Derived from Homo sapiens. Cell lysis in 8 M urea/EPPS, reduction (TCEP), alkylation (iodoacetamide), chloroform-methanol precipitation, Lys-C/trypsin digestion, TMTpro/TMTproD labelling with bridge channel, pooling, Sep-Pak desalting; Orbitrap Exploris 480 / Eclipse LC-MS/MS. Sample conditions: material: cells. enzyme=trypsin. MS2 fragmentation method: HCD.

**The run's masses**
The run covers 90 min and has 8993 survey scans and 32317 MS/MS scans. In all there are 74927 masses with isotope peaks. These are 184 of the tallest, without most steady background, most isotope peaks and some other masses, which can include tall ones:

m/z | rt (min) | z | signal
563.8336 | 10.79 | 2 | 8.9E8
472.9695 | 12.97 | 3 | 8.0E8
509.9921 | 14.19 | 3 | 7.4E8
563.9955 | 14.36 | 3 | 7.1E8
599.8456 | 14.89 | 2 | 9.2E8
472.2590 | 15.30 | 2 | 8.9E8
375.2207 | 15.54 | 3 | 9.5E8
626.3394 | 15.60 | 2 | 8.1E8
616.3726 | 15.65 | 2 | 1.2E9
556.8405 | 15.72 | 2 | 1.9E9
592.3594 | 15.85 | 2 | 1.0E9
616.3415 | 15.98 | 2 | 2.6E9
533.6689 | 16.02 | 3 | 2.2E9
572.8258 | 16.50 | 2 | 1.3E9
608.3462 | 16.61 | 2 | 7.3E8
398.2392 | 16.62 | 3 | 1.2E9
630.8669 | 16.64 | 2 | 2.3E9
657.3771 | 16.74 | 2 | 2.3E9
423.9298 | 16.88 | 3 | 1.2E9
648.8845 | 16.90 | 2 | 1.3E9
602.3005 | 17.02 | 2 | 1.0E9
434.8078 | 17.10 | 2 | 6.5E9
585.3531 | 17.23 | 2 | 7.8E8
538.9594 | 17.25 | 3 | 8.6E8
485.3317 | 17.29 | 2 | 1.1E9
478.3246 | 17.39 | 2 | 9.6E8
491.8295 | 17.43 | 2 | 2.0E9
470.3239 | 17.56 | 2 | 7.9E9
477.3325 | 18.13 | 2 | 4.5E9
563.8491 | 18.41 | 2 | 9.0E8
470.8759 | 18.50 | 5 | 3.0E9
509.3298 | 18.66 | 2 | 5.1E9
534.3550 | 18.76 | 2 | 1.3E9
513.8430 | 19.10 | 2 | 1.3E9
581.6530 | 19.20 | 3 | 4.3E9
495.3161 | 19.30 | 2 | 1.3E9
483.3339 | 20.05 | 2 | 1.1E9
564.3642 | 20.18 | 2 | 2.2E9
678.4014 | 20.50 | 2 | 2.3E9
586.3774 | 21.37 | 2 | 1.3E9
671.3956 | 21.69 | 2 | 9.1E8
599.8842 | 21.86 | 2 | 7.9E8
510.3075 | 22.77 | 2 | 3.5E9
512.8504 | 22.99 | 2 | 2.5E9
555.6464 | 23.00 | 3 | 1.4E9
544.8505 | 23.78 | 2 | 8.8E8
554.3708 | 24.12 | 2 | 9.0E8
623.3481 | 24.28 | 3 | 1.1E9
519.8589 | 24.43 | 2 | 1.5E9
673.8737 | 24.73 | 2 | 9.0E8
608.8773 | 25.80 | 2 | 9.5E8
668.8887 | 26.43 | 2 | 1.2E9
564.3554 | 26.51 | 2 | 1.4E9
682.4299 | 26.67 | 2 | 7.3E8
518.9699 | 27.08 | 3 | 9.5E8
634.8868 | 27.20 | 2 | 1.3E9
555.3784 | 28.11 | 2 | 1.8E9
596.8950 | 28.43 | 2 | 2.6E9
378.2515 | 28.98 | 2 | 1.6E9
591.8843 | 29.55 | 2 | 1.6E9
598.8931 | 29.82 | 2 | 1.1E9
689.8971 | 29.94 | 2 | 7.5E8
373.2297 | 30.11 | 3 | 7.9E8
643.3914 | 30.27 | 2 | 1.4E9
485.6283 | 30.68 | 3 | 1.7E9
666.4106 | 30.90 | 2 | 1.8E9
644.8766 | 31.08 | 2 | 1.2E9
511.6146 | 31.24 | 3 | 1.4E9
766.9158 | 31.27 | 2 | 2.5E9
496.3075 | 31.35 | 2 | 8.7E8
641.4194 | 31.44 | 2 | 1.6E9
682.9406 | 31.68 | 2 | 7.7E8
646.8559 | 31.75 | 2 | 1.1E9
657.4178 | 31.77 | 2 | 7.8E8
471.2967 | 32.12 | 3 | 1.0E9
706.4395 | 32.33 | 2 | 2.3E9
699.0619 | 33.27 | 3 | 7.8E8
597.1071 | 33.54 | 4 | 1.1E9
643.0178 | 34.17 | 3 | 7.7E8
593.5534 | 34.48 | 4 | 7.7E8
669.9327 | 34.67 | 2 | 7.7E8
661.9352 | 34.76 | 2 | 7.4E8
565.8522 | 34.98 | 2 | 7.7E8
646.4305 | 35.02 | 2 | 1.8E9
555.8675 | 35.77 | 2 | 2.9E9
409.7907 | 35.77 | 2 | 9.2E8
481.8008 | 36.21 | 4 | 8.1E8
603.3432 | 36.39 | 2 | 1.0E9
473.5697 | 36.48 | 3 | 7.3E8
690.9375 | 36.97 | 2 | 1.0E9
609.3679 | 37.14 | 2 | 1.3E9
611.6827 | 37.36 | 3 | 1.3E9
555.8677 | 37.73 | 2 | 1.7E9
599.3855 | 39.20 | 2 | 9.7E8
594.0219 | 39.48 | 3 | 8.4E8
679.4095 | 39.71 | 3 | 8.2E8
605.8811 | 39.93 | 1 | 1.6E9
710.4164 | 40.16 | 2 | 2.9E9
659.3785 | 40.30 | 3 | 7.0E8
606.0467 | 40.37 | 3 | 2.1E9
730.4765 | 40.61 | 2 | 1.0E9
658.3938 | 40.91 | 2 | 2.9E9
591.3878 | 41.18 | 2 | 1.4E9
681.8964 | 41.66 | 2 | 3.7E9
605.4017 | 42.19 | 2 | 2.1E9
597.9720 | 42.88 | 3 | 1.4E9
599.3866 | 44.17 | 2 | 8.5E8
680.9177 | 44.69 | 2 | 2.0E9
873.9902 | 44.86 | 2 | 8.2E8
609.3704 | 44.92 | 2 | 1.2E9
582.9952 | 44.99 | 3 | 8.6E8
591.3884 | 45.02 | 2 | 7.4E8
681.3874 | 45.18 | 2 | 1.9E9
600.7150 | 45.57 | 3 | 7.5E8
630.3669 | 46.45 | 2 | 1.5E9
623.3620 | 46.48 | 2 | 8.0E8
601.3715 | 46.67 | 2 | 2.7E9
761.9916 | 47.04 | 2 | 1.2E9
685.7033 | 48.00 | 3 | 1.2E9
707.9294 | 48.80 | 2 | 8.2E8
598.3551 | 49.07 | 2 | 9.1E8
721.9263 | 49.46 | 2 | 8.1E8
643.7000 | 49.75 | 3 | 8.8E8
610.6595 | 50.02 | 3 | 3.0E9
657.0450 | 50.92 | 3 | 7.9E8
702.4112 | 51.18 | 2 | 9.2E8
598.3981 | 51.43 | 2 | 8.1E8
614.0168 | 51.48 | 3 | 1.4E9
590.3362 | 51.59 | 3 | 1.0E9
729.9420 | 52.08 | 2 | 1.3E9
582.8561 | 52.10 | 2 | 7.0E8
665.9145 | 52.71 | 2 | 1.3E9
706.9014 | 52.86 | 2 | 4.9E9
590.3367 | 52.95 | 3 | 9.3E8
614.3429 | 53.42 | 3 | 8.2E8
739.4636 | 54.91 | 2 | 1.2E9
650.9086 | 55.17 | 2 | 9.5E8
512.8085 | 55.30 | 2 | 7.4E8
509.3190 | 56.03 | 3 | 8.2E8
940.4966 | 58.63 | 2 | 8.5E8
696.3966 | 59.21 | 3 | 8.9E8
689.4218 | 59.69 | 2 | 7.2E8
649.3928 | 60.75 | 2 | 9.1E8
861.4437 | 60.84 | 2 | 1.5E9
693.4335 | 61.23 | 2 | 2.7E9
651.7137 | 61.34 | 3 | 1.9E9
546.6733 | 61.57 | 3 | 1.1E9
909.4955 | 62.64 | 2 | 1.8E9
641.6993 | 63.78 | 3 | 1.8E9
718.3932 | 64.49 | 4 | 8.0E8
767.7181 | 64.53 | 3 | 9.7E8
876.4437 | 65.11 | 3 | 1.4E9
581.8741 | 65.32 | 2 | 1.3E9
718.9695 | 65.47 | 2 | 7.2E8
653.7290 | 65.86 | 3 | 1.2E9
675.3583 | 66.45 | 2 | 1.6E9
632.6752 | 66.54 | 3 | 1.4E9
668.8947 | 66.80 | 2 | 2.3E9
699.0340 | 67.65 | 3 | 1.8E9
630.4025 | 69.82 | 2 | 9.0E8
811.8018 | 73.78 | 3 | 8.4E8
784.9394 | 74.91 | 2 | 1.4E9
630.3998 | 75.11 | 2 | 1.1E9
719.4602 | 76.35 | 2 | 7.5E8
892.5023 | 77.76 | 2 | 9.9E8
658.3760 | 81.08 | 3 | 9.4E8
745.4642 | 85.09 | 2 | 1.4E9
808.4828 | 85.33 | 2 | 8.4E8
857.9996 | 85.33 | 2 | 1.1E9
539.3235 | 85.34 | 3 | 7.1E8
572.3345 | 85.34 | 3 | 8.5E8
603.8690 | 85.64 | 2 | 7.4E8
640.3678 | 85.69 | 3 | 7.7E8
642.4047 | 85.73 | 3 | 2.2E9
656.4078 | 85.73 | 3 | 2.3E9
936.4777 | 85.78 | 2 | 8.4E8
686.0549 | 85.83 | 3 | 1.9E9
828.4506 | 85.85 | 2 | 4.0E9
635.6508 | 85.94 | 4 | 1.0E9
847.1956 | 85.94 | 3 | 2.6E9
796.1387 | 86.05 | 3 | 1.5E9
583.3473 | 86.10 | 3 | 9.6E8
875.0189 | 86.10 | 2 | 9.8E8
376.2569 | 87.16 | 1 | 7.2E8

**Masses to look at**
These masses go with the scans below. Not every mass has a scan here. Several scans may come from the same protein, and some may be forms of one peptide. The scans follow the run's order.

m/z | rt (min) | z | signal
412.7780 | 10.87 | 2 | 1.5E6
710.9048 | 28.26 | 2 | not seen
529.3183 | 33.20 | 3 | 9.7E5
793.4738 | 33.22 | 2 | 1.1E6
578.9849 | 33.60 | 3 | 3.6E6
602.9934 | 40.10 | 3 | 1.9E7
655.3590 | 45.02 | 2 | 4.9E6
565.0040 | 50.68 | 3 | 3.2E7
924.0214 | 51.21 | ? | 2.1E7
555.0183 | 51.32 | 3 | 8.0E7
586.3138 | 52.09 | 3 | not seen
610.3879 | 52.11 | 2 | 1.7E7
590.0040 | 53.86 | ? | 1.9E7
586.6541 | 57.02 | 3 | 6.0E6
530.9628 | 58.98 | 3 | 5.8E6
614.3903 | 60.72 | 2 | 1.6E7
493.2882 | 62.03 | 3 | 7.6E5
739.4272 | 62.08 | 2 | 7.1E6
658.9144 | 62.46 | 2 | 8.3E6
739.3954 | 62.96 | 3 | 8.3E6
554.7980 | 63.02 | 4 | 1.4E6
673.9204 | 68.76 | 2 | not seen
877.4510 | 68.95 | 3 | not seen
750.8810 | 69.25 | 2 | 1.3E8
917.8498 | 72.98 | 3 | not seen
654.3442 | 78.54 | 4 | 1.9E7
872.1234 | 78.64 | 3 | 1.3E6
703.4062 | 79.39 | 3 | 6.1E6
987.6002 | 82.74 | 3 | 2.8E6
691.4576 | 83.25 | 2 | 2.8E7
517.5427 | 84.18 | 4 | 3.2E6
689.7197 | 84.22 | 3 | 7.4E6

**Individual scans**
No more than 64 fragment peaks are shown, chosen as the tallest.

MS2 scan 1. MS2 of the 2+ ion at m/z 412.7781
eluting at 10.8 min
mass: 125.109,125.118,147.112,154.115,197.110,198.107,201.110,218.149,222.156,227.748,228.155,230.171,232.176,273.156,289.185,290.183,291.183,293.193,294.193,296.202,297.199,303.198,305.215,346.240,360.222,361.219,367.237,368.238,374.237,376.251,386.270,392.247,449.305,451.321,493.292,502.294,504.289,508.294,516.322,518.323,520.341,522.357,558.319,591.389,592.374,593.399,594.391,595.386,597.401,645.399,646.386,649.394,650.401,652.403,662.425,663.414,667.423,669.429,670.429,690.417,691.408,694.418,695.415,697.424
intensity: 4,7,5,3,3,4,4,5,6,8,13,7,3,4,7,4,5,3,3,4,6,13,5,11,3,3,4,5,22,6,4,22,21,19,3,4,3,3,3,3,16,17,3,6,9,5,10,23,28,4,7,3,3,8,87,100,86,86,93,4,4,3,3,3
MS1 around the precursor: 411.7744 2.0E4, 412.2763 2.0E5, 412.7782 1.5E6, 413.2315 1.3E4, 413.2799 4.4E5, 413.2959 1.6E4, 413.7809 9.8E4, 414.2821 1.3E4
Assignments: none made
Putative peptide: unidentified

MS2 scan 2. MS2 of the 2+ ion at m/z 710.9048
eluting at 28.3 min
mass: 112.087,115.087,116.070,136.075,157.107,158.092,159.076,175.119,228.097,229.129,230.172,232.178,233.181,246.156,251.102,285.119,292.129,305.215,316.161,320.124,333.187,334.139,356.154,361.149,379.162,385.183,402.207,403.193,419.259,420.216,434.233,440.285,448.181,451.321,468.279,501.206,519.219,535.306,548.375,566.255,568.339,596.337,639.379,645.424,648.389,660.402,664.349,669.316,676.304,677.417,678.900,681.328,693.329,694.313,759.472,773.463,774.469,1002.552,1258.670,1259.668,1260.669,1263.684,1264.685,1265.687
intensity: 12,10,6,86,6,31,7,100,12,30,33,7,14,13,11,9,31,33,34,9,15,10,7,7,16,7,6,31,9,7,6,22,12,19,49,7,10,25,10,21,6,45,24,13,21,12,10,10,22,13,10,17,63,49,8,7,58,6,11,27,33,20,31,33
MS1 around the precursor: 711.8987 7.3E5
Assignments: y1 (175.12); y2 (246.16); y3 (333.19); y4 (434.23); y9 (1002.55); b1 (419.26); b3 (660.40); b4 (759.47); y1-H2O (157.11); y1-NH3 (158.09); y2-NH3 (229.13); y3-NH3 (316.16); imm R-NH3 (112.09); tag ion (305.22)
Putative peptide: (+304.21)-NLQVVETSAR [firm]
Source protein: Rho GTPase-activating protein 35 (ARHGAP35, Q9NRY4)

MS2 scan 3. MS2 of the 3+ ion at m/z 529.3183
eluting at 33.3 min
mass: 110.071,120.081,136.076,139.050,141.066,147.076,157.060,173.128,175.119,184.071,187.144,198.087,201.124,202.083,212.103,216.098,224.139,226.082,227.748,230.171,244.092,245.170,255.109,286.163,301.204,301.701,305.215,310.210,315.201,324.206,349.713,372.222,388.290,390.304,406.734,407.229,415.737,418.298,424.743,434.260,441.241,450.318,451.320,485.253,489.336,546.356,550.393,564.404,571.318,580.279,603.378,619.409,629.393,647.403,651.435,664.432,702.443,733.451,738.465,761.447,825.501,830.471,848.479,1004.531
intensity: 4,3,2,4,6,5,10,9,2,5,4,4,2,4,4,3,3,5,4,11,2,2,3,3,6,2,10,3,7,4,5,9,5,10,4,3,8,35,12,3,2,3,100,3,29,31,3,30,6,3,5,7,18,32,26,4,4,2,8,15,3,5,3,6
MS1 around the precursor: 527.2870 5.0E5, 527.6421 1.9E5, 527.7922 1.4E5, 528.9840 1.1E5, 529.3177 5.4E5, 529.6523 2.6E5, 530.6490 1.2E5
Assignments: y1 (451.32); y2 (564.40); y3 (651.44); y4 (738.47); y5 (825.50); b1 (418.30); b2 (489.34); b3 (546.36); b4 (647.40); b5 (761.45); b6 (848.48); b4-H2O (629.39); b6-H2O (830.47); b8-H2O (1004.53); a1 (390.30); a4 (619.41); a5 (733.45); internal SL-CO (173.13); internal NS-H2O (184.07); internal TN-H2O (198.09); internal SL (201.12); internal NS (202.08); internal TN (216.10); tag ion (305.22)
Putative peptide: (+304.21)-LAGTNSSSLK(+304.21) [firm]
Source protein: G protein-regulated inducer of neurite outgrowth 3 (GPRIN3, Q6ZVF9)

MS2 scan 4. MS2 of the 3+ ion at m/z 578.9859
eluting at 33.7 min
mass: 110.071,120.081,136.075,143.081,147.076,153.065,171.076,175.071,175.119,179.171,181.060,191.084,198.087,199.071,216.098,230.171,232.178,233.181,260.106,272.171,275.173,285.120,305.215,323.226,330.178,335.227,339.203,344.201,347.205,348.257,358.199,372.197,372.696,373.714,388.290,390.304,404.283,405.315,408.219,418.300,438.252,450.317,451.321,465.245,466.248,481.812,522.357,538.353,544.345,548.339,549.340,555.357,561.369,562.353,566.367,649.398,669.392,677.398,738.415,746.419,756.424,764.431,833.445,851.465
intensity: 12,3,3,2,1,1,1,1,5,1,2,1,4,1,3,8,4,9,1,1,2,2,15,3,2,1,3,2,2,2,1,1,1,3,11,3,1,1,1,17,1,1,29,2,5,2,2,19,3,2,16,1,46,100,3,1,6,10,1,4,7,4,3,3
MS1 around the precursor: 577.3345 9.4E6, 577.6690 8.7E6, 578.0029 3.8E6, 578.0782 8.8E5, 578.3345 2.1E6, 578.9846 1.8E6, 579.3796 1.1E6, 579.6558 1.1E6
Assignments: y1 (451.32); y2 (538.35); y3 (669.39); y4 (756.42); b1 (418.30); b2 (549.34); b3 (677.40); b4 (764.43); b5 (851.47); y4-H2O (738.42); b4-H2O (746.42); b5-H2O (833.45); a1 (390.30); a3 (649.40); tag ion (305.22)
Putative peptide: (+304.21)-IMQSSQSMSK(+304.21) [firm]
Source protein: Attractin (ATRN, O75882)

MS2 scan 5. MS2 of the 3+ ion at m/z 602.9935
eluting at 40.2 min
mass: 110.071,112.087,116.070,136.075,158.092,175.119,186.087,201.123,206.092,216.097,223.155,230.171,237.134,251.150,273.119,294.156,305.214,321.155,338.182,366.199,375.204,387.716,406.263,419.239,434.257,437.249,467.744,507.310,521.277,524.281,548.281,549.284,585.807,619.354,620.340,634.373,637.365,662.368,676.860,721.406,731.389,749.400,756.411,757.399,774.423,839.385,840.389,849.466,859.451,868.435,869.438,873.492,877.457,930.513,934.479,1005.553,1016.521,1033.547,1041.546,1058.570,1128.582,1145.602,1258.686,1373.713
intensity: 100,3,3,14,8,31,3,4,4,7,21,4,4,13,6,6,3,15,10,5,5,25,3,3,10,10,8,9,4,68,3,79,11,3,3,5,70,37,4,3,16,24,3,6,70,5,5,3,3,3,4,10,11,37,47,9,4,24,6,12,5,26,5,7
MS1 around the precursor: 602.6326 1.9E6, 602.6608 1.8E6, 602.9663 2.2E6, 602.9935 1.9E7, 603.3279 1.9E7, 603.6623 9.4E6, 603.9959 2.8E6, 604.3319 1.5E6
Assignments: y1 (175.12); y2 (338.18); y3 (437.25); y4 (524.28); y5 (637.37); y6 (774.42); y6²⁺ (387.72); y7 (873.49); y8 (930.51); y9 (1058.57); y10 (1145.60); y11 (1258.69); y12 (1373.71); b1 (434.26); b2 (549.28); b3 (662.37); b4 (749.40); b5 (877.46); b6 (934.48); b7 (1033.55); b8²⁺ (585.81); y1-NH3 (158.09); y2-NH3 (321.16); y3-H2O (419.24); y5-H2O (619.35); y5-NH3 (620.34); y6-H2O (756.41); y6-NH3 (757.40); y9-NH3 (1041.55); y9-NH3²⁺ (521.28); y10-NH3 (1128.58); b4-H2O (731.39); b5-H2O (859.45); b7-NH3 (1016.52); b10-H2O²⁺ (676.86); a1 (406.26); a3 (634.37); a4 (721.41); a5 (849.47); a7 (1005.55); internal QG (186.09); internal IS (201.12); internal SQ (216.10); internal HI-CO (223.16); internal VH (237.13); internal HI (251.15); internal SQG (273.12); internal GVH (294.16); imm H (110.07); imm R-NH3 (112.09); imm Y (136.08); tag ion (305.21)
Putative peptide: (+304.21)-EDISQGVHISVYR [firm]
Source protein: U4/U6 small nuclear ribonucleoprotein Prp3 (PRPF3, O43395)

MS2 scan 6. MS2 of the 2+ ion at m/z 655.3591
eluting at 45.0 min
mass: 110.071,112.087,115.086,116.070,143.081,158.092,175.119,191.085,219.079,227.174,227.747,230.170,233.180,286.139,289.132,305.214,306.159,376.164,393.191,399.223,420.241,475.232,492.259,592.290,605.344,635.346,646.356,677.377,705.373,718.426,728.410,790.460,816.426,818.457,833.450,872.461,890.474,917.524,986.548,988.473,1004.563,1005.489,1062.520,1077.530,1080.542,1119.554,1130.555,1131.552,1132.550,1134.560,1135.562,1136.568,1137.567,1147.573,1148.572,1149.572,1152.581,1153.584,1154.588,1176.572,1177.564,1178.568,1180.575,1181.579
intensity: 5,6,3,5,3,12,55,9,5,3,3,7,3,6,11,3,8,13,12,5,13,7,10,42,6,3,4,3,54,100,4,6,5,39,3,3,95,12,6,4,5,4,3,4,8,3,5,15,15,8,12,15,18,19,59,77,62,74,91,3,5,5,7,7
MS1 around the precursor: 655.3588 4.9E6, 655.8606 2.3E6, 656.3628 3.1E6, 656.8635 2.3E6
Assignments: y1 (175.12); y2 (306.16); y3 (393.19); y4 (492.26); y5 (605.34); y6 (718.43); y7 (833.45); y8 (890.47); b1 (420.24); b3 (592.29); b4 (705.37); b5 (818.46); b6 (917.52); b7 (1004.56); y1-NH3 (158.09); y2-NH3 (289.13); y3-NH3 (376.16); y4-NH3 (475.23); y7-NH3 (816.43); y8-H2O (872.46); b7-H2O (986.55); a4 (677.38); a5 (790.46); p-H2O²⁺ (646.36); internal SM-CO (191.09); internal SM (219.08); internal LI (227.17); internal GDL (286.14); internal GDLI (399.22); imm R-NH3 (112.09); tag ion (305.21)
Putative peptide: (+304.21)-DGDLIVSMR [firm]
Source protein: Histone-lysine N-methyltransferase SETDB1 (SETDB1, Q15047)

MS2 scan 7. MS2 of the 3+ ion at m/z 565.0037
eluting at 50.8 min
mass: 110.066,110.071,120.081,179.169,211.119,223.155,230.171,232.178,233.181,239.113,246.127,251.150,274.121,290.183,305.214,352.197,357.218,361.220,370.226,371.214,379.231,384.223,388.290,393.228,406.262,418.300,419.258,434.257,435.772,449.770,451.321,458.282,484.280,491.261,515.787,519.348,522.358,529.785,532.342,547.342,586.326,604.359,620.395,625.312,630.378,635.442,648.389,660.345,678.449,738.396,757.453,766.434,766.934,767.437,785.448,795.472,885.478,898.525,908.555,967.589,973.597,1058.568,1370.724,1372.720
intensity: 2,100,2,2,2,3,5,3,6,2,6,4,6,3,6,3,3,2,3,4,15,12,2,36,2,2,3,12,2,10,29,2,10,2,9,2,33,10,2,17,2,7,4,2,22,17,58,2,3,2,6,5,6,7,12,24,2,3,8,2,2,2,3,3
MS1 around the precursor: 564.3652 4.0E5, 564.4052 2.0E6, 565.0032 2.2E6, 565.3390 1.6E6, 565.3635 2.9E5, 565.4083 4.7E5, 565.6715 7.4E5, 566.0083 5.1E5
Assignments: y1 (451.32); y2 (522.36); y3 (635.44); y4 (795.47); y5 (908.56); y8²⁺ (630.38); b1 (434.26); b2 (547.34); b3 (648.39); b4 (785.45); b4²⁺ (393.23); b5 (898.53); b5²⁺ (449.77); b6 (1058.57); b6²⁺ (529.79); b7²⁺ (586.33); b4-H2O (767.44); b4-H2O²⁺ (384.22); a1 (406.26); a2 (519.35); a3 (620.40); a4 (757.45); internal TH-CO (211.12); internal HL-CO (223.16); internal TH (239.11); internal LC(+57.02)-CO (246.13); internal HL (251.15); internal LC(+57.02) (274.12); internal LTH (352.20); imm H (110.07); tag ion (305.21)
Putative peptide: (+304.21)-ELTHLC(+57.02)LAK(+304.21) [firm]
Source protein: NACHT, LRR and PYD domains-containing protein 2 (NLRP2, Q9NX02)

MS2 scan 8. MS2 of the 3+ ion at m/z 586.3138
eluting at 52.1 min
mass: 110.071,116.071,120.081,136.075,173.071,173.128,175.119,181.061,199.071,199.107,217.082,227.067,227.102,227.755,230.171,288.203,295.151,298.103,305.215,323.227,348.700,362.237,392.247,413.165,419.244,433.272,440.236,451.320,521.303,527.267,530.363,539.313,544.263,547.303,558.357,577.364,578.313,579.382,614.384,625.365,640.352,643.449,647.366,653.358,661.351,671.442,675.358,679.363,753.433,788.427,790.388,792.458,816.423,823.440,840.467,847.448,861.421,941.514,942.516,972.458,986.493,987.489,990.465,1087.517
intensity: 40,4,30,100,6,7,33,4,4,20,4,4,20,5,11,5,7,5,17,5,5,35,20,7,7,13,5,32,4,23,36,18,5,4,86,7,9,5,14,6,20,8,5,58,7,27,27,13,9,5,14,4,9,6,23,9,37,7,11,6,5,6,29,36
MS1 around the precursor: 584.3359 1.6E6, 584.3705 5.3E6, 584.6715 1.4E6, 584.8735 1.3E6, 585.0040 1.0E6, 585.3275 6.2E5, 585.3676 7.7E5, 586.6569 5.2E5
Assignments: y1 (175.12); y3 (440.24); y4 (527.27); y5 (640.35); y6 (753.43); y7 (840.47); y8 (941.51); b1 (392.25); b2 (539.31); b3 (653.36); b4 (816.42); y2-NH3 (295.15); y7-NH3 (823.44); b2-H2O (521.30); b6-H2O (986.49); a3 (625.37); a4 (788.43); imm H (110.07); imm F (120.08); imm Y (136.08); tag ion (305.22); b6-H2O M+1 (987.49)
Putative peptide: (+304.21)-SFNYTSLLSQHR [firm]
Source protein: Zinc finger protein 62 homolog (ZFP62, Q8NB50)

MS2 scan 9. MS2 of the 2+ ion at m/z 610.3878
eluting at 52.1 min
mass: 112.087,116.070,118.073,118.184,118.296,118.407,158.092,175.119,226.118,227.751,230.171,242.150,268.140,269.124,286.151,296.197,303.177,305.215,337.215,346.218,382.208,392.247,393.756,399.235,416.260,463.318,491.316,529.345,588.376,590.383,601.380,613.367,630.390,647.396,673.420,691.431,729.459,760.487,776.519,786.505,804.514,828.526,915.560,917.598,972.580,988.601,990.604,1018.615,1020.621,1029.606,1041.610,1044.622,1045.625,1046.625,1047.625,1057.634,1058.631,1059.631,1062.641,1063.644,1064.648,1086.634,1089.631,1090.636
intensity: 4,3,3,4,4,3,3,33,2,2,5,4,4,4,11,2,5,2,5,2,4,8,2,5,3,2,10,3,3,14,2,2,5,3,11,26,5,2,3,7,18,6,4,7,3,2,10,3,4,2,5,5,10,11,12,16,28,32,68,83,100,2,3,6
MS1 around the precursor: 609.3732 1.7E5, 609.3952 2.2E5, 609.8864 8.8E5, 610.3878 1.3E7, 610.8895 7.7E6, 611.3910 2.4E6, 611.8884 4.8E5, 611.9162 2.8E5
Assignments: y1 (175.12); y2 (303.18); y3 (416.26); y4 (529.35); y5 (630.39); y6 (729.46); y7 (828.53); b1 (392.25); b2 (491.32); b3 (590.38); b4 (691.43); b5 (804.51); b6 (917.60); y1-NH3 (158.09); y2-NH3 (286.15); y3-NH3 (399.24); y5-NH3 (613.37); b4-H2O (673.42); b5-H2O (786.51); a2 (463.32); a5 (776.52); p-H2O²⁺ (601.38); imm R-NH3 (112.09); tag ion (305.22)
Putative peptide: (+304.21)-SVVTLLQR [firm]
Source protein: Bifunctional peptidase and arginyl-hydroxylase JMJD5 (KDM8, Q8N371)

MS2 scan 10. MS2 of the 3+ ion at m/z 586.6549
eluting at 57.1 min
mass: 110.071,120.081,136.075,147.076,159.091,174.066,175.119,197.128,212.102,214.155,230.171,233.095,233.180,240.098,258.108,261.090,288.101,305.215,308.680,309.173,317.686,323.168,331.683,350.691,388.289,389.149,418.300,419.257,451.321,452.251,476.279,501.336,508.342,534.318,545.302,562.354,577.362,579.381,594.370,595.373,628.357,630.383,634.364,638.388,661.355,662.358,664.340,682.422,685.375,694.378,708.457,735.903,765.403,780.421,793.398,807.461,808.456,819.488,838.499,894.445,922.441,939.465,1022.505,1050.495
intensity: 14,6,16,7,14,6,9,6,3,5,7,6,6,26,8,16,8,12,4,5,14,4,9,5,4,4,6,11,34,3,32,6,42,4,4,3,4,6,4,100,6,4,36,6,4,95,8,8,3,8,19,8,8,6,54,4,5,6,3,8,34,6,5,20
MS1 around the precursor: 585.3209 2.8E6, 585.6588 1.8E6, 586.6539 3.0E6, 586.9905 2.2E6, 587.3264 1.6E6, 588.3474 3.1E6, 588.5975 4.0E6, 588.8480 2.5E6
Assignments: y1 (451.32); y2 (508.34); y3 (595.37); y4 (708.46); b1 (419.26); b2 (476.28); b3 (662.36); b4 (793.40); b5 (922.44); b6 (1050.50); y3-H2O (577.36); y5-NH3 (819.49); a3 (634.36); a4 (765.40); a5 (894.45); a6 (1022.51); internal ME-CO (233.10); internal EQ-H2O (240.10); internal EQ (258.11); internal ME (261.09); internal MEQ (389.15); imm W (159.09); tag ion (305.22)
Putative peptide: (+304.21)-NGWMEQISGK(+304.21) [firm]
Source protein: Heterochromatin protein 1-binding protein 3 (HP1BP3, Q5SSJ5)

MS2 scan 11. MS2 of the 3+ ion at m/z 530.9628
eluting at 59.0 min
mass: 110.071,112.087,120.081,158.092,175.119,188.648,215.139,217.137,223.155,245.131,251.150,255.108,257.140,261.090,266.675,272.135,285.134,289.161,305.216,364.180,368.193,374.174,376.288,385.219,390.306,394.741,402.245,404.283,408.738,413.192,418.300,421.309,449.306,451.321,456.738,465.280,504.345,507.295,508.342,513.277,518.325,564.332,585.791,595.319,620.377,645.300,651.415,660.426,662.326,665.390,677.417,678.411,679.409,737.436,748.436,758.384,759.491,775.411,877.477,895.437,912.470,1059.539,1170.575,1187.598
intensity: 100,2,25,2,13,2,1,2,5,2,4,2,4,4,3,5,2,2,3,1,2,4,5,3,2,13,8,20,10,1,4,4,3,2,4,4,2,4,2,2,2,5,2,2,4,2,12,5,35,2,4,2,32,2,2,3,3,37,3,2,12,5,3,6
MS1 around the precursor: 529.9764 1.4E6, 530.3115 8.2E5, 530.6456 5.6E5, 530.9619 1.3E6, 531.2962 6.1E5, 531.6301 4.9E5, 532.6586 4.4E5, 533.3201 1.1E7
Assignments: y1 (175.12); y2 (289.16); y3 (402.25); y5 (662.33); y6 (775.41); y7 (912.47); y7²⁺ (456.74); y8 (1059.54); y9 (1187.60); b1 (404.28); b3 (679.41); b4²⁺ (408.74); b5²⁺ (465.28); b7²⁺ (595.32); y1-NH3 (158.09); y2-NH3 (272.14); y3-NH3 (385.22); y4-H2O (513.28); y4-H2O²⁺ (257.14); y5-NH3 (645.30); y6-NH3 (758.38); y7-NH3 (895.44); y9-NH3 (1170.58); y9-NH3²⁺ (585.79); a1 (376.29); a2 (504.35); a3 (651.42); internal LM-CO (217.14); internal HL-CO (223.16); internal LM (245.13); internal HL (251.15); internal ME (261.09); internal FH (285.13); internal LME (374.17); internal QFH (413.19); imm H (110.07); imm R-NH3 (112.09); imm F (120.08); tag ion (305.22)
Putative peptide: (+304.21)-VQFHLMELNR [firm]
Source protein: FAST kinase domain-containing protein 1, mitochondrial (FASTKD1, Q53R41)

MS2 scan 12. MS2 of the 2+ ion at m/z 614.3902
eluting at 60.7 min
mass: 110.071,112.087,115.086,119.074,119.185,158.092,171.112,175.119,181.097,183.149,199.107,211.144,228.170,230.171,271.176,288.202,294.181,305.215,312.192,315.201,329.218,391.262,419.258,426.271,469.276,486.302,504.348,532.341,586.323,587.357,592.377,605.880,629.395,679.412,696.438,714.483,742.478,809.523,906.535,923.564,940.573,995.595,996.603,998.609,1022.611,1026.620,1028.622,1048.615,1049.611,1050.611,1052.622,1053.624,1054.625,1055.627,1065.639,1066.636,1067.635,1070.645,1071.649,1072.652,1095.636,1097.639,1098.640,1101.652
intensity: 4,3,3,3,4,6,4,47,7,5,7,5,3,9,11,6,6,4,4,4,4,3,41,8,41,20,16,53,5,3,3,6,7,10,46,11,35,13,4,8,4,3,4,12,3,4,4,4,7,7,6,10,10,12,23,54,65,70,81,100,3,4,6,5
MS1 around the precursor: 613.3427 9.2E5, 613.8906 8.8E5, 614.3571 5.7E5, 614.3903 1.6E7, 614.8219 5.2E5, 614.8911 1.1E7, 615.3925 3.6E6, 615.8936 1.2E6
Assignments: y1 (175.12); y2 (288.20); y4 (486.30); y6 (696.44); y7 (809.52); b1 (419.26); b2 (532.34); b3 (629.40); b4 (742.48); b6 (940.57); y1-NH3 (158.09); y2-NH3 (271.18); y4-NH3 (469.28); y6-NH3 (679.41); a1 (391.26); a2 (504.35); a4 (714.48); p-NH3²⁺ (605.88); internal IPT-H2O (294.18); internal IPT (312.19); imm R-NH3 (112.09); tag ion (305.22)
Putative peptide: (+304.21)-NIPIPTLR [firm]
Source protein: Tropomodulin-2 (TMOD2, Q9NZR1)

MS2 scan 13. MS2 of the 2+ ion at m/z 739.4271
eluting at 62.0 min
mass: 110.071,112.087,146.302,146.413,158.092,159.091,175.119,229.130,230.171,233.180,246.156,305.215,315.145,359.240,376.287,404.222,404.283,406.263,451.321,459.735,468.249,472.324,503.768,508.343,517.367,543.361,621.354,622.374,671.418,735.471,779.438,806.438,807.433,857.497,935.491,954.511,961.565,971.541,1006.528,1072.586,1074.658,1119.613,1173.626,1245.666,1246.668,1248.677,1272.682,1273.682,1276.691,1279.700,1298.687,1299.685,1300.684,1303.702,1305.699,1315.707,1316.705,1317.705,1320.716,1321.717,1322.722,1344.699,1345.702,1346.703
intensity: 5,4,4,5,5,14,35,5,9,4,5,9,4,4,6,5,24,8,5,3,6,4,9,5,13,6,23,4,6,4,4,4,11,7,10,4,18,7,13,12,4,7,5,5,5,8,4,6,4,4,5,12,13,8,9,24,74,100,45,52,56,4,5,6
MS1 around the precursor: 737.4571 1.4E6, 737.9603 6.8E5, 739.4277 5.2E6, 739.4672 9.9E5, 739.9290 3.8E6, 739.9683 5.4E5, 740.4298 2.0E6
Assignments: y1 (175.12); y2 (246.16); y3 (359.24); y4 (472.32); y5 (543.36); y6 (671.42); y7 (857.50); y8 (971.54); y9 (1072.59); b1 (406.26); b3 (621.35); b4 (807.43); b5 (935.49); b6 (1006.53); b7 (1119.61); y1-NH3 (158.09); y2-NH3 (229.13); y8-NH3 (954.51); a4 (779.44); imm R-NH3 (112.09); imm W (159.09); tag ion (305.22)
Putative peptide: (+304.21)-TTNWQALLAR [firm]
Source protein: Serine/threonine-protein kinase N3 (PKN3, Q6P5Z2)

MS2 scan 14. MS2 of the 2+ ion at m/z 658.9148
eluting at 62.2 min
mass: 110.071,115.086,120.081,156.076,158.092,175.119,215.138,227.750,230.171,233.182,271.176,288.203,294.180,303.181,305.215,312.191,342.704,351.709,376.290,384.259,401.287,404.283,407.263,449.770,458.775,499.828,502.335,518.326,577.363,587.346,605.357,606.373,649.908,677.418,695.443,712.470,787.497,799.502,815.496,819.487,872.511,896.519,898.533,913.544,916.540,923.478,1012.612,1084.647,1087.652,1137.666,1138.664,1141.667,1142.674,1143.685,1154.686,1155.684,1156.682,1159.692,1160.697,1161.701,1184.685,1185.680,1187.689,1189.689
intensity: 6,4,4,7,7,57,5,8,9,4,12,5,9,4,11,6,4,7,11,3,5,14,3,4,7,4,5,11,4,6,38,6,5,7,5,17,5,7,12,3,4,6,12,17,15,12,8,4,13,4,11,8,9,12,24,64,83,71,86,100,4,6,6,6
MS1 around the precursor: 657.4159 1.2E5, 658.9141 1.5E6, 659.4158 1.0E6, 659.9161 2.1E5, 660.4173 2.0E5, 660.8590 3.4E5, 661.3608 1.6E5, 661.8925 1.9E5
Assignments: y1 (175.12); y2 (288.20); y3 (401.29); y4 (502.34); y6 (712.47); y7 (799.50); y8 (913.54); b1 (404.28); b2 (518.33); b3 (605.36); b5 (815.50); b6 (916.54); y1-NH3 (158.09); y2-NH3 (271.18); y3-NH3 (384.26); y6-NH3 (695.44); y8-NH3 (896.52); b3-H2O (587.35); b6-H2O (898.53); a1 (376.29); a3 (577.36); a5 (787.50); p-H2O²⁺ (649.91); internal PIT-H2O (294.18); internal PIT (312.19); tag ion (305.22)
Putative peptide: (+304.21)-VNSPITLLR [firm]
Source protein: RAB6A-GEF complex partner protein 2 (RGP1, Q92546)

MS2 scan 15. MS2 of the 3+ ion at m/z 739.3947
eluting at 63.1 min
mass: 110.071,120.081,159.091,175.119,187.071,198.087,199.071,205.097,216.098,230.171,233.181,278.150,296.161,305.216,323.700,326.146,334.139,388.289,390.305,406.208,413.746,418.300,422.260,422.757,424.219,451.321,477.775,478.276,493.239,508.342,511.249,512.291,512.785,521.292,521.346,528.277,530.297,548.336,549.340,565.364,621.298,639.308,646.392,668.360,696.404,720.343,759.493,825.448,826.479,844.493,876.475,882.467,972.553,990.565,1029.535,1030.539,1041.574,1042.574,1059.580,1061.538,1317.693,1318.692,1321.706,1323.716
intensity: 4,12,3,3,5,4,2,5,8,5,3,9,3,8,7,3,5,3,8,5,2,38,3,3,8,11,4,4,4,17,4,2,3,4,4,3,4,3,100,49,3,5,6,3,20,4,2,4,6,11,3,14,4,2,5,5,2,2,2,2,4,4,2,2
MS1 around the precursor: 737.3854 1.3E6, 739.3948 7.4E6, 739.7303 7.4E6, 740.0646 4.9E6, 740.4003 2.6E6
Assignments: y1 (451.32); y2 (508.34); y3 (565.36); y4 (696.40); y5 (825.45); y6 (882.47); y7 (1029.54); b1 (418.30); b2 (549.34); b3 (646.39); b5 (844.49); b6 (972.55); b7 (1059.58); y3-NH3 (548.34); b5-H2O (826.48); b7-H2O (1041.57); b9-NH3 (1317.69); a1 (390.31); a2 (521.35); internal GE (187.07); internal QS-H2O (198.09); internal FG (205.10); internal QS (216.10); internal PPT-H2O (278.15); internal PPT (296.16); internal FGE (334.14); internal PPTQ (424.22); internal PPTQS (511.25); internal PPTQSQ (639.31); imm F (120.08); tag ion (305.22); y7 M+1 (1030.54); b7-H2O M+1 (1042.57); b9-NH3 M+1 (1318.69)
Putative peptide: (+304.21)-IMPPTQSQFGEMGGK(+304.21) [firm]
Source protein: Eukaryotic translation initiation factor 4 gamma 2 (EIF4G2, P78344)

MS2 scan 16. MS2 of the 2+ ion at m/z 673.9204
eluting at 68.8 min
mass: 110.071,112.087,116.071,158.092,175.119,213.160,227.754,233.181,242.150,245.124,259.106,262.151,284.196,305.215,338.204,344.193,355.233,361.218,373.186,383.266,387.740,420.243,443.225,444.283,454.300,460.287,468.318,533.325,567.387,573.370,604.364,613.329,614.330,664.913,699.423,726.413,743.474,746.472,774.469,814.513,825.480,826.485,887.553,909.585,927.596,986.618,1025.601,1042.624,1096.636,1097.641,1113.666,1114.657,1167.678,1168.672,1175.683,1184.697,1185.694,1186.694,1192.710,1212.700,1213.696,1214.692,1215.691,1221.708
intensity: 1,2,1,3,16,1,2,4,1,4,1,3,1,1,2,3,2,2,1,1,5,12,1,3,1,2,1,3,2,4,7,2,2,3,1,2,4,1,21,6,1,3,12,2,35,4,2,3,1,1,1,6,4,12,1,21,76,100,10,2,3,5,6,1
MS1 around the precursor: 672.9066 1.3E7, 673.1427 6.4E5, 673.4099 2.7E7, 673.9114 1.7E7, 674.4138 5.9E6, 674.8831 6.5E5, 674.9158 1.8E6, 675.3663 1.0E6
Assignments: y1 (175.12); y2 (262.15); y3 (361.22); y4 (460.29); y5 (573.37); y7 (743.47); y8 (814.51); y9 (927.60); b1 (420.24); b2 (533.33); b3 (604.36); b5 (774.47); b6 (887.55); b7 (986.62); y1-NH3 (158.09); y2-NH3 (245.12); y3-NH3 (344.19); y9-H2O (909.59); a5 (746.47); p-H2O²⁺ (664.91); internal AAV (242.15); internal AVL (284.20); internal LAAV (355.23); internal AVLV (383.27); imm R-NH3 (112.09); tag ion (305.22)
Putative peptide: (+304.21)-DLAAVLVVSR [firm]
Source protein: NACHT, LRR and PYD domains-containing protein 2 (NLRP2, Q9NX02)

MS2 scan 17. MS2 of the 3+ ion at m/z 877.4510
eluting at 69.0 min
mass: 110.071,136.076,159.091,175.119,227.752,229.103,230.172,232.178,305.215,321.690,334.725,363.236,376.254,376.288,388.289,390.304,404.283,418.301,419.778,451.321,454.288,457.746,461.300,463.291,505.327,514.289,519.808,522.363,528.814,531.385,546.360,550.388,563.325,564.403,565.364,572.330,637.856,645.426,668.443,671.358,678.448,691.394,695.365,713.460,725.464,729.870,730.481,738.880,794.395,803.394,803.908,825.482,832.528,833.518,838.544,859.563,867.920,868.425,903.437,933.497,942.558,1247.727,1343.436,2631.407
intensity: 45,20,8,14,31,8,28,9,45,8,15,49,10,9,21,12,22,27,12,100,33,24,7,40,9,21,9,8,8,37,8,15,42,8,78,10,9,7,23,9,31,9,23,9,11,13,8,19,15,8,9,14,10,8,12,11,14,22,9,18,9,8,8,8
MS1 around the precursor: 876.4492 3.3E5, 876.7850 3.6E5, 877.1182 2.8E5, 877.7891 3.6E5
Assignments: y1 (451.32); y2 (565.36); y3 (678.45); y4 (825.48); b1 (418.30); b2 (531.39); b3 (668.44); b3²⁺ (334.73); b4 (725.46); b4²⁺ (363.24); b5 (838.54); b5²⁺ (419.78); b6²⁺ (463.29); b7²⁺ (528.81); b8²⁺ (572.33); b9²⁺ (637.86); b10²⁺ (695.37); b11²⁺ (738.88); b12²⁺ (803.39); b13²⁺ (867.92); b14²⁺ (903.44); y5-CH4SO (832.53); b6-H2O²⁺ (454.29); b7-H2O²⁺ (519.81); b8-H2O²⁺ (563.33); b11-H2O²⁺ (729.87); b12-H2O²⁺ (794.40); a1 (390.30); imm H (110.07); tag ion (305.22); b13²⁺ M+1 (868.43)
Putative peptide: (+304.21)-LIHGLSMSMDSEEAM(+15.99)INK(+304.21) [firm]
Source protein: Cullin-2 (CUL2, Q13617)

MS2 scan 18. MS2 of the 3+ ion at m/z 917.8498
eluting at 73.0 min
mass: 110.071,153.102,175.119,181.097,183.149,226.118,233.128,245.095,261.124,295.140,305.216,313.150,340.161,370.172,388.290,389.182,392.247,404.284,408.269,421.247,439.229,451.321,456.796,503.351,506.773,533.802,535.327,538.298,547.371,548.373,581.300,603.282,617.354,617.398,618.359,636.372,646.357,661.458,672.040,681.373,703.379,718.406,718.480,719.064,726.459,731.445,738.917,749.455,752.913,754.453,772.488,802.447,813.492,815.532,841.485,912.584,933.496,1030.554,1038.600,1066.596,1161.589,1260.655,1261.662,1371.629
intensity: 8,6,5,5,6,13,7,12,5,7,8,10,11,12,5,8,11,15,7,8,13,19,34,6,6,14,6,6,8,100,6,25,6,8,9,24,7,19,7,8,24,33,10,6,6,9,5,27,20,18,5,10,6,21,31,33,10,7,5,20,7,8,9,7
Assignments: y1 (451.32); y3 (661.46); y4 (718.48); y5 (815.53); y5²⁺ (408.27); y6 (912.58); y6²⁺ (456.80); b1 (392.25); b3 (617.35); b4 (718.41); b7 (1030.55); b8 (1161.59); b9 (1260.66); internal PSQ-H2O (295.14); internal PSQ (313.15); internal PSAN (370.17); tag ion (305.22); b9 M+1 (1261.66)
Putative peptide: (+304.21)-SPQTPSQMVPLPSANPPGPLK(+304.21) [firm]
Source protein: B-cell CLL/lymphoma 9-like protein (BCL9L, Q86UU0)

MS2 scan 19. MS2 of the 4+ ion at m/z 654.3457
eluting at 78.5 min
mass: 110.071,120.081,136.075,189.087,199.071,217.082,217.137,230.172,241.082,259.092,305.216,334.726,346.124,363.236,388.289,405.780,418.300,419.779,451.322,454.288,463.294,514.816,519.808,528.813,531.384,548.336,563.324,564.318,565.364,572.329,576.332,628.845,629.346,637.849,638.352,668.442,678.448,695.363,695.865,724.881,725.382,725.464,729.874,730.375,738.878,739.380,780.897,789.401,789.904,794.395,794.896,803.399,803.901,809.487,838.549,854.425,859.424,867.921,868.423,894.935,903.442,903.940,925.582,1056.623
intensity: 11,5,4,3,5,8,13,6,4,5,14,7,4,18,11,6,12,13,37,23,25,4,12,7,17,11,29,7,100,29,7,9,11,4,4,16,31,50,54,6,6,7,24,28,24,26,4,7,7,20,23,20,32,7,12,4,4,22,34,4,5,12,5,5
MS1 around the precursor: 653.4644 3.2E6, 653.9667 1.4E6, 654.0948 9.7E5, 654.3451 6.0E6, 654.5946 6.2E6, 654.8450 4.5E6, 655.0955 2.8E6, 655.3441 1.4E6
Relative to scan 17, this peptide measures about 15.98 Da lighter. Recurring here: that scan's b10²⁺, b11²⁺, b12²⁺, b13²⁺, b14²⁺, y1, y2 and y3. Shifted by that mass: that scan's y4 to 809.49.
Assignments: y1 (451.32); y2 (565.36); y3 (678.45); y4 (809.49); b1 (418.30); b2 (531.38); b3 (668.44); b3²⁺ (334.73); b4 (725.46); b4²⁺ (363.24); b5 (838.55); b5²⁺ (419.78); b6 (925.58); b6²⁺ (463.29); b7 (1056.62); b7²⁺ (528.81); b8²⁺ (572.33); b9²⁺ (637.85); b10²⁺ (695.36); b11²⁺ (738.88); b12²⁺ (803.40); b13²⁺ (867.92); b14²⁺ (903.44); y2-NH3 (548.34); b6-H2O²⁺ (454.29); b7-H2O²⁺ (519.81); b8-H2O²⁺ (563.32); b9-H2O²⁺ (628.85); b11-H2O²⁺ (729.87); b12-H2O²⁺ (794.40); internal SE-CO (189.09); internal SE-H2O (199.07); internal SE (217.08); internal EE-H2O (241.08); internal EE (259.09); internal SEE (346.12); imm H (110.07); tag ion (305.22); b9-H2O²⁺ M+1 (629.35); b9²⁺ M+1 (638.35); b10²⁺ M+1 (695.87); b11-H2O²⁺ M+1 (730.38); b11²⁺ M+1 (739.38); b12-H2O²⁺ M+1 (794.90); b12²⁺ M+1 (803.90); b13²⁺ M+1 (868.42)
Putative peptide: (+304.21)-LIHGLSMSMDSEEAMINK(+304.21) [firm]
Source protein: Cullin-2 (CUL2, Q13617)

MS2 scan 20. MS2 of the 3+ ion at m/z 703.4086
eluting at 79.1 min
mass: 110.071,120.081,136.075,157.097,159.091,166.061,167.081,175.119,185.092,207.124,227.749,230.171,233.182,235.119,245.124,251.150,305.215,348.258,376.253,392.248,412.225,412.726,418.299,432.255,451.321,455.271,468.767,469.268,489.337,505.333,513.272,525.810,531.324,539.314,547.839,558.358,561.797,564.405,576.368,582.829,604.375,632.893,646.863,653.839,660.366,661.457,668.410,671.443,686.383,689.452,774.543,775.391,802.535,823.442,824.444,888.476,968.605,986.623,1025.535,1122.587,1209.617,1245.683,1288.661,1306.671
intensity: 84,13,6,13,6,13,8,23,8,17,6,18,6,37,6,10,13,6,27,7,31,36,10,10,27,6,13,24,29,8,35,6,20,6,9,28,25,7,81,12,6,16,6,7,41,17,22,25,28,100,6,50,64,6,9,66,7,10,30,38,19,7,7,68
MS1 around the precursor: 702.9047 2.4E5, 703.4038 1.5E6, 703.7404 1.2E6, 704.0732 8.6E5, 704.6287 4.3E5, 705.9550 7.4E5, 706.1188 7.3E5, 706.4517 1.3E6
Assignments: y1 (175.12); y4 (432.26); y5 (531.32); y6 (660.37); y7 (775.39); y8 (888.48); y9 (1025.54); y9²⁺ (513.27); y10 (1122.59); y10²⁺ (561.80); y11 (1209.62); y12 (1306.67); y12²⁺ (653.84); b1 (376.25); b2 (489.34); b3 (576.37); b4 (689.45); b5 (802.54); b7 (986.62); y2-NH3 (245.12); y12-H2O (1288.66); b3-H2O (558.36); b4-H2O (671.44); b7-H2O (968.61); a1 (348.26); a4 (661.46); a5 (774.54); internal VG (157.10); internal PS-H2O (167.08); internal PS (185.09); internal PH-CO (207.12); internal PH (235.12); internal HL (251.15); imm H (110.07); tag ion (305.22)
Putative peptide: (+304.21)-AISLLPSPHLDEVGISR [firm]
Source protein: FAST kinase domain-containing protein 1, mitochondrial (FASTKD1, Q53R41)

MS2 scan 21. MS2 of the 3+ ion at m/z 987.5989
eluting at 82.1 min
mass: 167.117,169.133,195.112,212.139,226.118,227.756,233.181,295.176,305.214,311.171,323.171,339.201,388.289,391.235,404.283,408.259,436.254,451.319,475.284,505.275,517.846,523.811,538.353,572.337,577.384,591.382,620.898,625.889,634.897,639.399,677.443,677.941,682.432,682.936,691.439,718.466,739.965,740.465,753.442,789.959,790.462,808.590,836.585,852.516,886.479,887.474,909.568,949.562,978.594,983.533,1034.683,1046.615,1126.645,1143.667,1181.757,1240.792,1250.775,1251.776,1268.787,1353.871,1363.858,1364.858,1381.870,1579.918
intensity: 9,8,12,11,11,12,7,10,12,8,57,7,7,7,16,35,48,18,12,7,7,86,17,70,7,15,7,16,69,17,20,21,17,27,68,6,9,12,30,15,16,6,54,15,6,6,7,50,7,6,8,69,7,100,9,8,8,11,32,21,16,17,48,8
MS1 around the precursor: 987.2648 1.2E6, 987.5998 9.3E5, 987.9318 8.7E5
Assignments: y1 (451.32); y2 (538.35); y3 (639.40); y4 (753.44); y5 (852.52); y6 (949.56); y6²⁺ (475.28); y7 (1046.62); y7²⁺ (523.81); y8 (1143.67); y8²⁺ (572.34); y12²⁺ (789.96); b1 (404.28); b2 (836.59); b4 (1034.68); b4²⁺ (517.85); b5 (1181.76); b5²⁺ (591.38); b6 (1268.79); b6²⁺ (634.90); b7 (1381.87); b7²⁺ (691.44); b8²⁺ (739.97); y8-NH3 (1126.65); b6-H2O (1250.78); b6-H2O²⁺ (625.89); b7-H2O (1363.86); b7-H2O²⁺ (682.43); a2 (808.59); a6 (1240.79); a7 (1353.87); internal PP-CO (167.12); internal PP (195.11); internal PQ (226.12); internal PVN (311.17); internal PPQ (323.17); internal PQL (339.20); internal PPPV (391.24); internal LPPQ (436.25); internal PPPVN (505.28); tag ion (305.21); b7-H2O²⁺ M+1 (682.94); b8²⁺ M+1 (740.47); y12²⁺ M+1 (790.46); b6-H2O M+1 (1251.78); b7-H2O M+1 (1364.86)
Putative peptide: (+304.21)-VK(+304.21)PTFSLPPQLPPPVNTSK(+304.21) at M+1 [good]
Source protein: DNA-directed RNA polymerase, mitochondrial (POLRMT, O00411)

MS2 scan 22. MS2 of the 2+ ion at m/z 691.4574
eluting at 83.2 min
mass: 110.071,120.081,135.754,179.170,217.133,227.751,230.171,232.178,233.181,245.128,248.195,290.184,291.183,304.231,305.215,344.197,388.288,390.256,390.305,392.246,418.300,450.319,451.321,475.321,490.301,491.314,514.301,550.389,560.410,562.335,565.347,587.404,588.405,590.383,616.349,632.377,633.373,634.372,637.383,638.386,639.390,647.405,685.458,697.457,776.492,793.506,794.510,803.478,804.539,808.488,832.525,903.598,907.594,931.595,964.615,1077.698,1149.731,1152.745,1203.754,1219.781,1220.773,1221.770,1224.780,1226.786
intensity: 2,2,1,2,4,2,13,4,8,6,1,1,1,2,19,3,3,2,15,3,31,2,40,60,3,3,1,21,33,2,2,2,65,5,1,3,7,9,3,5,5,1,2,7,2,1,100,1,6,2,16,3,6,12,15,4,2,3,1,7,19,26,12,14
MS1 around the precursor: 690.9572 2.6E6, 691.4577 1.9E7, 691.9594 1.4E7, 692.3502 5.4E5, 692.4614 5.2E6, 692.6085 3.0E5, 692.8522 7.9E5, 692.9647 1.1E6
Assignments: y1 (451.32); y2 (550.39); y3 (697.46); y4 (794.51); y5 (907.59); y6 (964.62); b1 (418.30); b2 (475.32); b3 (588.41); b4 (685.46); b5 (832.53); b6 (931.60); a1 (390.31); a3 (560.41); a6 (903.60); internal PF-CO (217.13); internal PF (245.13); internal PFV (344.20); imm F (120.08); tag ion (305.22)
Putative peptide: (+304.21)-LGLPFVK(+304.21) [firm]
Source protein: Probable proline--tRNA ligase, mitochondrial (PARS2, Q7L3T8)

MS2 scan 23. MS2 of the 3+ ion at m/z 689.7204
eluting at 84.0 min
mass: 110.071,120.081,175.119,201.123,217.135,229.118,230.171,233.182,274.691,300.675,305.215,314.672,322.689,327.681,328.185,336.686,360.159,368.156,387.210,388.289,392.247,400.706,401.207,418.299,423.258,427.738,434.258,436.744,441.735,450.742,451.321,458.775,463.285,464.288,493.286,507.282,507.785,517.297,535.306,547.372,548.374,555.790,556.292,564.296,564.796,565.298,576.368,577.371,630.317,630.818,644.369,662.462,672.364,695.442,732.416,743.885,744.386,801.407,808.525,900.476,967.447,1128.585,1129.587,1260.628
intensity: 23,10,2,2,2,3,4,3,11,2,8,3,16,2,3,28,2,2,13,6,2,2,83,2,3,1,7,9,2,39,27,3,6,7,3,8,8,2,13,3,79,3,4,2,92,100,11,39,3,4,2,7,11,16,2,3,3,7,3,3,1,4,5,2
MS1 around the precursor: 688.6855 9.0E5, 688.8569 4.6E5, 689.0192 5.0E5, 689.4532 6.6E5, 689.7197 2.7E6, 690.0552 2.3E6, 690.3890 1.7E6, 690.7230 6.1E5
Assignments: y1 (451.32); y2 (548.37); y2²⁺ (274.69); y3 (695.44); y4 (808.53); b1 (434.26); b2 (535.31); b3 (672.36); b3²⁺ (336.69); b4 (801.41); b4²⁺ (401.21); b5 (900.48); b5²⁺ (450.74); b6²⁺ (507.28); b7 (1128.59); b7²⁺ (564.80); b8²⁺ (630.32); b2-H2O (517.30); b3-H2O²⁺ (327.68); b5-H2O²⁺ (441.74); b7-H2O²⁺ (555.79); a3 (644.37); internal EV-CO (201.12); internal EV (229.12); internal VLD (328.19); internal LDM (360.16); internal THE (368.16); imm H (110.07); imm F (120.08); tag ion (305.22); b6²⁺ M+1 (507.79); b7-H2O²⁺ M+1 (556.29); b7²⁺ M+1 (565.30); b7 M+1 (1129.59)
Putative peptide: (+304.21)-ETHEVLDMLFPK(+304.21) [firm]
Source protein: RUS family member 1 (RUSF1, Q96GQ5)

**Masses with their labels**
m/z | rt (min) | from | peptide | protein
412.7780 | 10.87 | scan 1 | unlabelled | -
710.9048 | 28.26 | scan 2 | (+304.21)-NLQVVETSAR | ARHGAP35
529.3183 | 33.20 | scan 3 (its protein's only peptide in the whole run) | (+304.21)-LAGTNSSSLK(+304.21) | GPRIN3 (rests on one peptide)
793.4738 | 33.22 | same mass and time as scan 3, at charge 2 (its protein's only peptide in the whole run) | (+304.21)-LAGTNSSSLK(+304.21) | GPRIN3 (rests on one peptide)
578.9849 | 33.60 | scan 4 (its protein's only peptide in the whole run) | (+304.21)-IMQSSQSMSK(+304.21) | ATRN (rests on one peptide)
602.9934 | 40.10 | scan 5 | (+304.21)-EDISQGVHISVYR | PRPF3
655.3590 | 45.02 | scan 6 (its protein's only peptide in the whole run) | (+304.21)-DGDLIVSMR | SETDB1 (rests on one peptide)
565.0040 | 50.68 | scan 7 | (+304.21)-ELTHLC(+57.02)LAK(+304.21) | NLRP2
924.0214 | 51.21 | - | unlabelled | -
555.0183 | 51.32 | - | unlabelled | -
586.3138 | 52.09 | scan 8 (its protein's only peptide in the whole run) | (+304.21)-SFNYTSLLSQHR | ZFP62 (rests on one peptide)
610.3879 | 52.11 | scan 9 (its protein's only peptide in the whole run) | (+304.21)-SVVTLLQR | KDM8 (rests on one peptide)
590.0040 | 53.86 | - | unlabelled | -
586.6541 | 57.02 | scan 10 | (+304.21)-NGWMEQISGK(+304.21) | HP1BP3
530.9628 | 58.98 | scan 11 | (+304.21)-VQFHLMELNR | FASTKD1
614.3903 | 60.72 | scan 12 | (+304.21)-NIPIPTLR | TMOD2
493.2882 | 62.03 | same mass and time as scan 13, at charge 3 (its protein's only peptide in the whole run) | (+304.21)-TTNWQALLAR | PKN3 (rests on one peptide)
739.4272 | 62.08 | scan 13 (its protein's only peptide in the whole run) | (+304.21)-TTNWQALLAR | PKN3 (rests on one peptide)
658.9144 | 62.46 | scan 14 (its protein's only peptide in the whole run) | (+304.21)-VNSPITLLR | RGP1 (rests on one peptide)
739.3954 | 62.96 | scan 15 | (+304.21)-IMPPTQSQFGEMGGK(+304.21) | EIF4G2
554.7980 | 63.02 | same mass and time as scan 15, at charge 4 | (+304.21)-IMPPTQSQFGEMGGK(+304.21) | EIF4G2
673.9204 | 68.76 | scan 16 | (+304.21)-DLAAVLVVSR | NLRP2
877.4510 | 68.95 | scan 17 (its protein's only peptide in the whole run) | (+304.21)-LIHGLSMSMDSEEAM(+15.99)INK(+304.21) | CUL2 (rests on one peptide)
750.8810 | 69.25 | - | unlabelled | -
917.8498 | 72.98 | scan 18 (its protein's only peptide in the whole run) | (+304.21)-SPQTPSQMVPLPSANPPGPLK(+304.21) | BCL9L (rests on one peptide)
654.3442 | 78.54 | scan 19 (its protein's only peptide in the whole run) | (+304.21)-LIHGLSMSMDSEEAMINK(+304.21) | CUL2 (rests on one peptide)
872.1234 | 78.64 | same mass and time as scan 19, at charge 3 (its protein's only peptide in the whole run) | (+304.21)-LIHGLSMSMDSEEAMINK(+304.21) | CUL2 (rests on one peptide)
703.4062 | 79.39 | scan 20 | (+304.21)-AISLLPSPHLDEVGISR | FASTKD1
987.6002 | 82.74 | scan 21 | (+304.21)-VK(+304.21)PTFSLPPQLPPPVNTSK(+304.21) at M+1 | POLRMT
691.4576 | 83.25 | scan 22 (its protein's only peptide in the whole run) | (+304.21)-LGLPFVK(+304.21) | PARS2 (rests on one peptide)
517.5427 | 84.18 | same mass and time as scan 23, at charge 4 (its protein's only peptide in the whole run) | (+304.21)-ETHEVLDMLFPK(+304.21) | RUSF1 (rests on one peptide)
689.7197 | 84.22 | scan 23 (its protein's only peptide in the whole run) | (+304.21)-ETHEVLDMLFPK(+304.21) | RUSF1 (rests on one peptide)

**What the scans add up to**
- Scans 7 and 16: 2 peptides of NACHT, LRR and PYD domains-containing protein 2 (NLRP2, Q9NX02). These scans cover residues 859-877 of its 1062 residues.
- Scans 11 and 20: 2 peptides of FAST kinase domain-containing protein 1, mitochondrial (FASTKD1, Q53R41). These scans cover residues 422-438 and 658-667 of its 847 residues.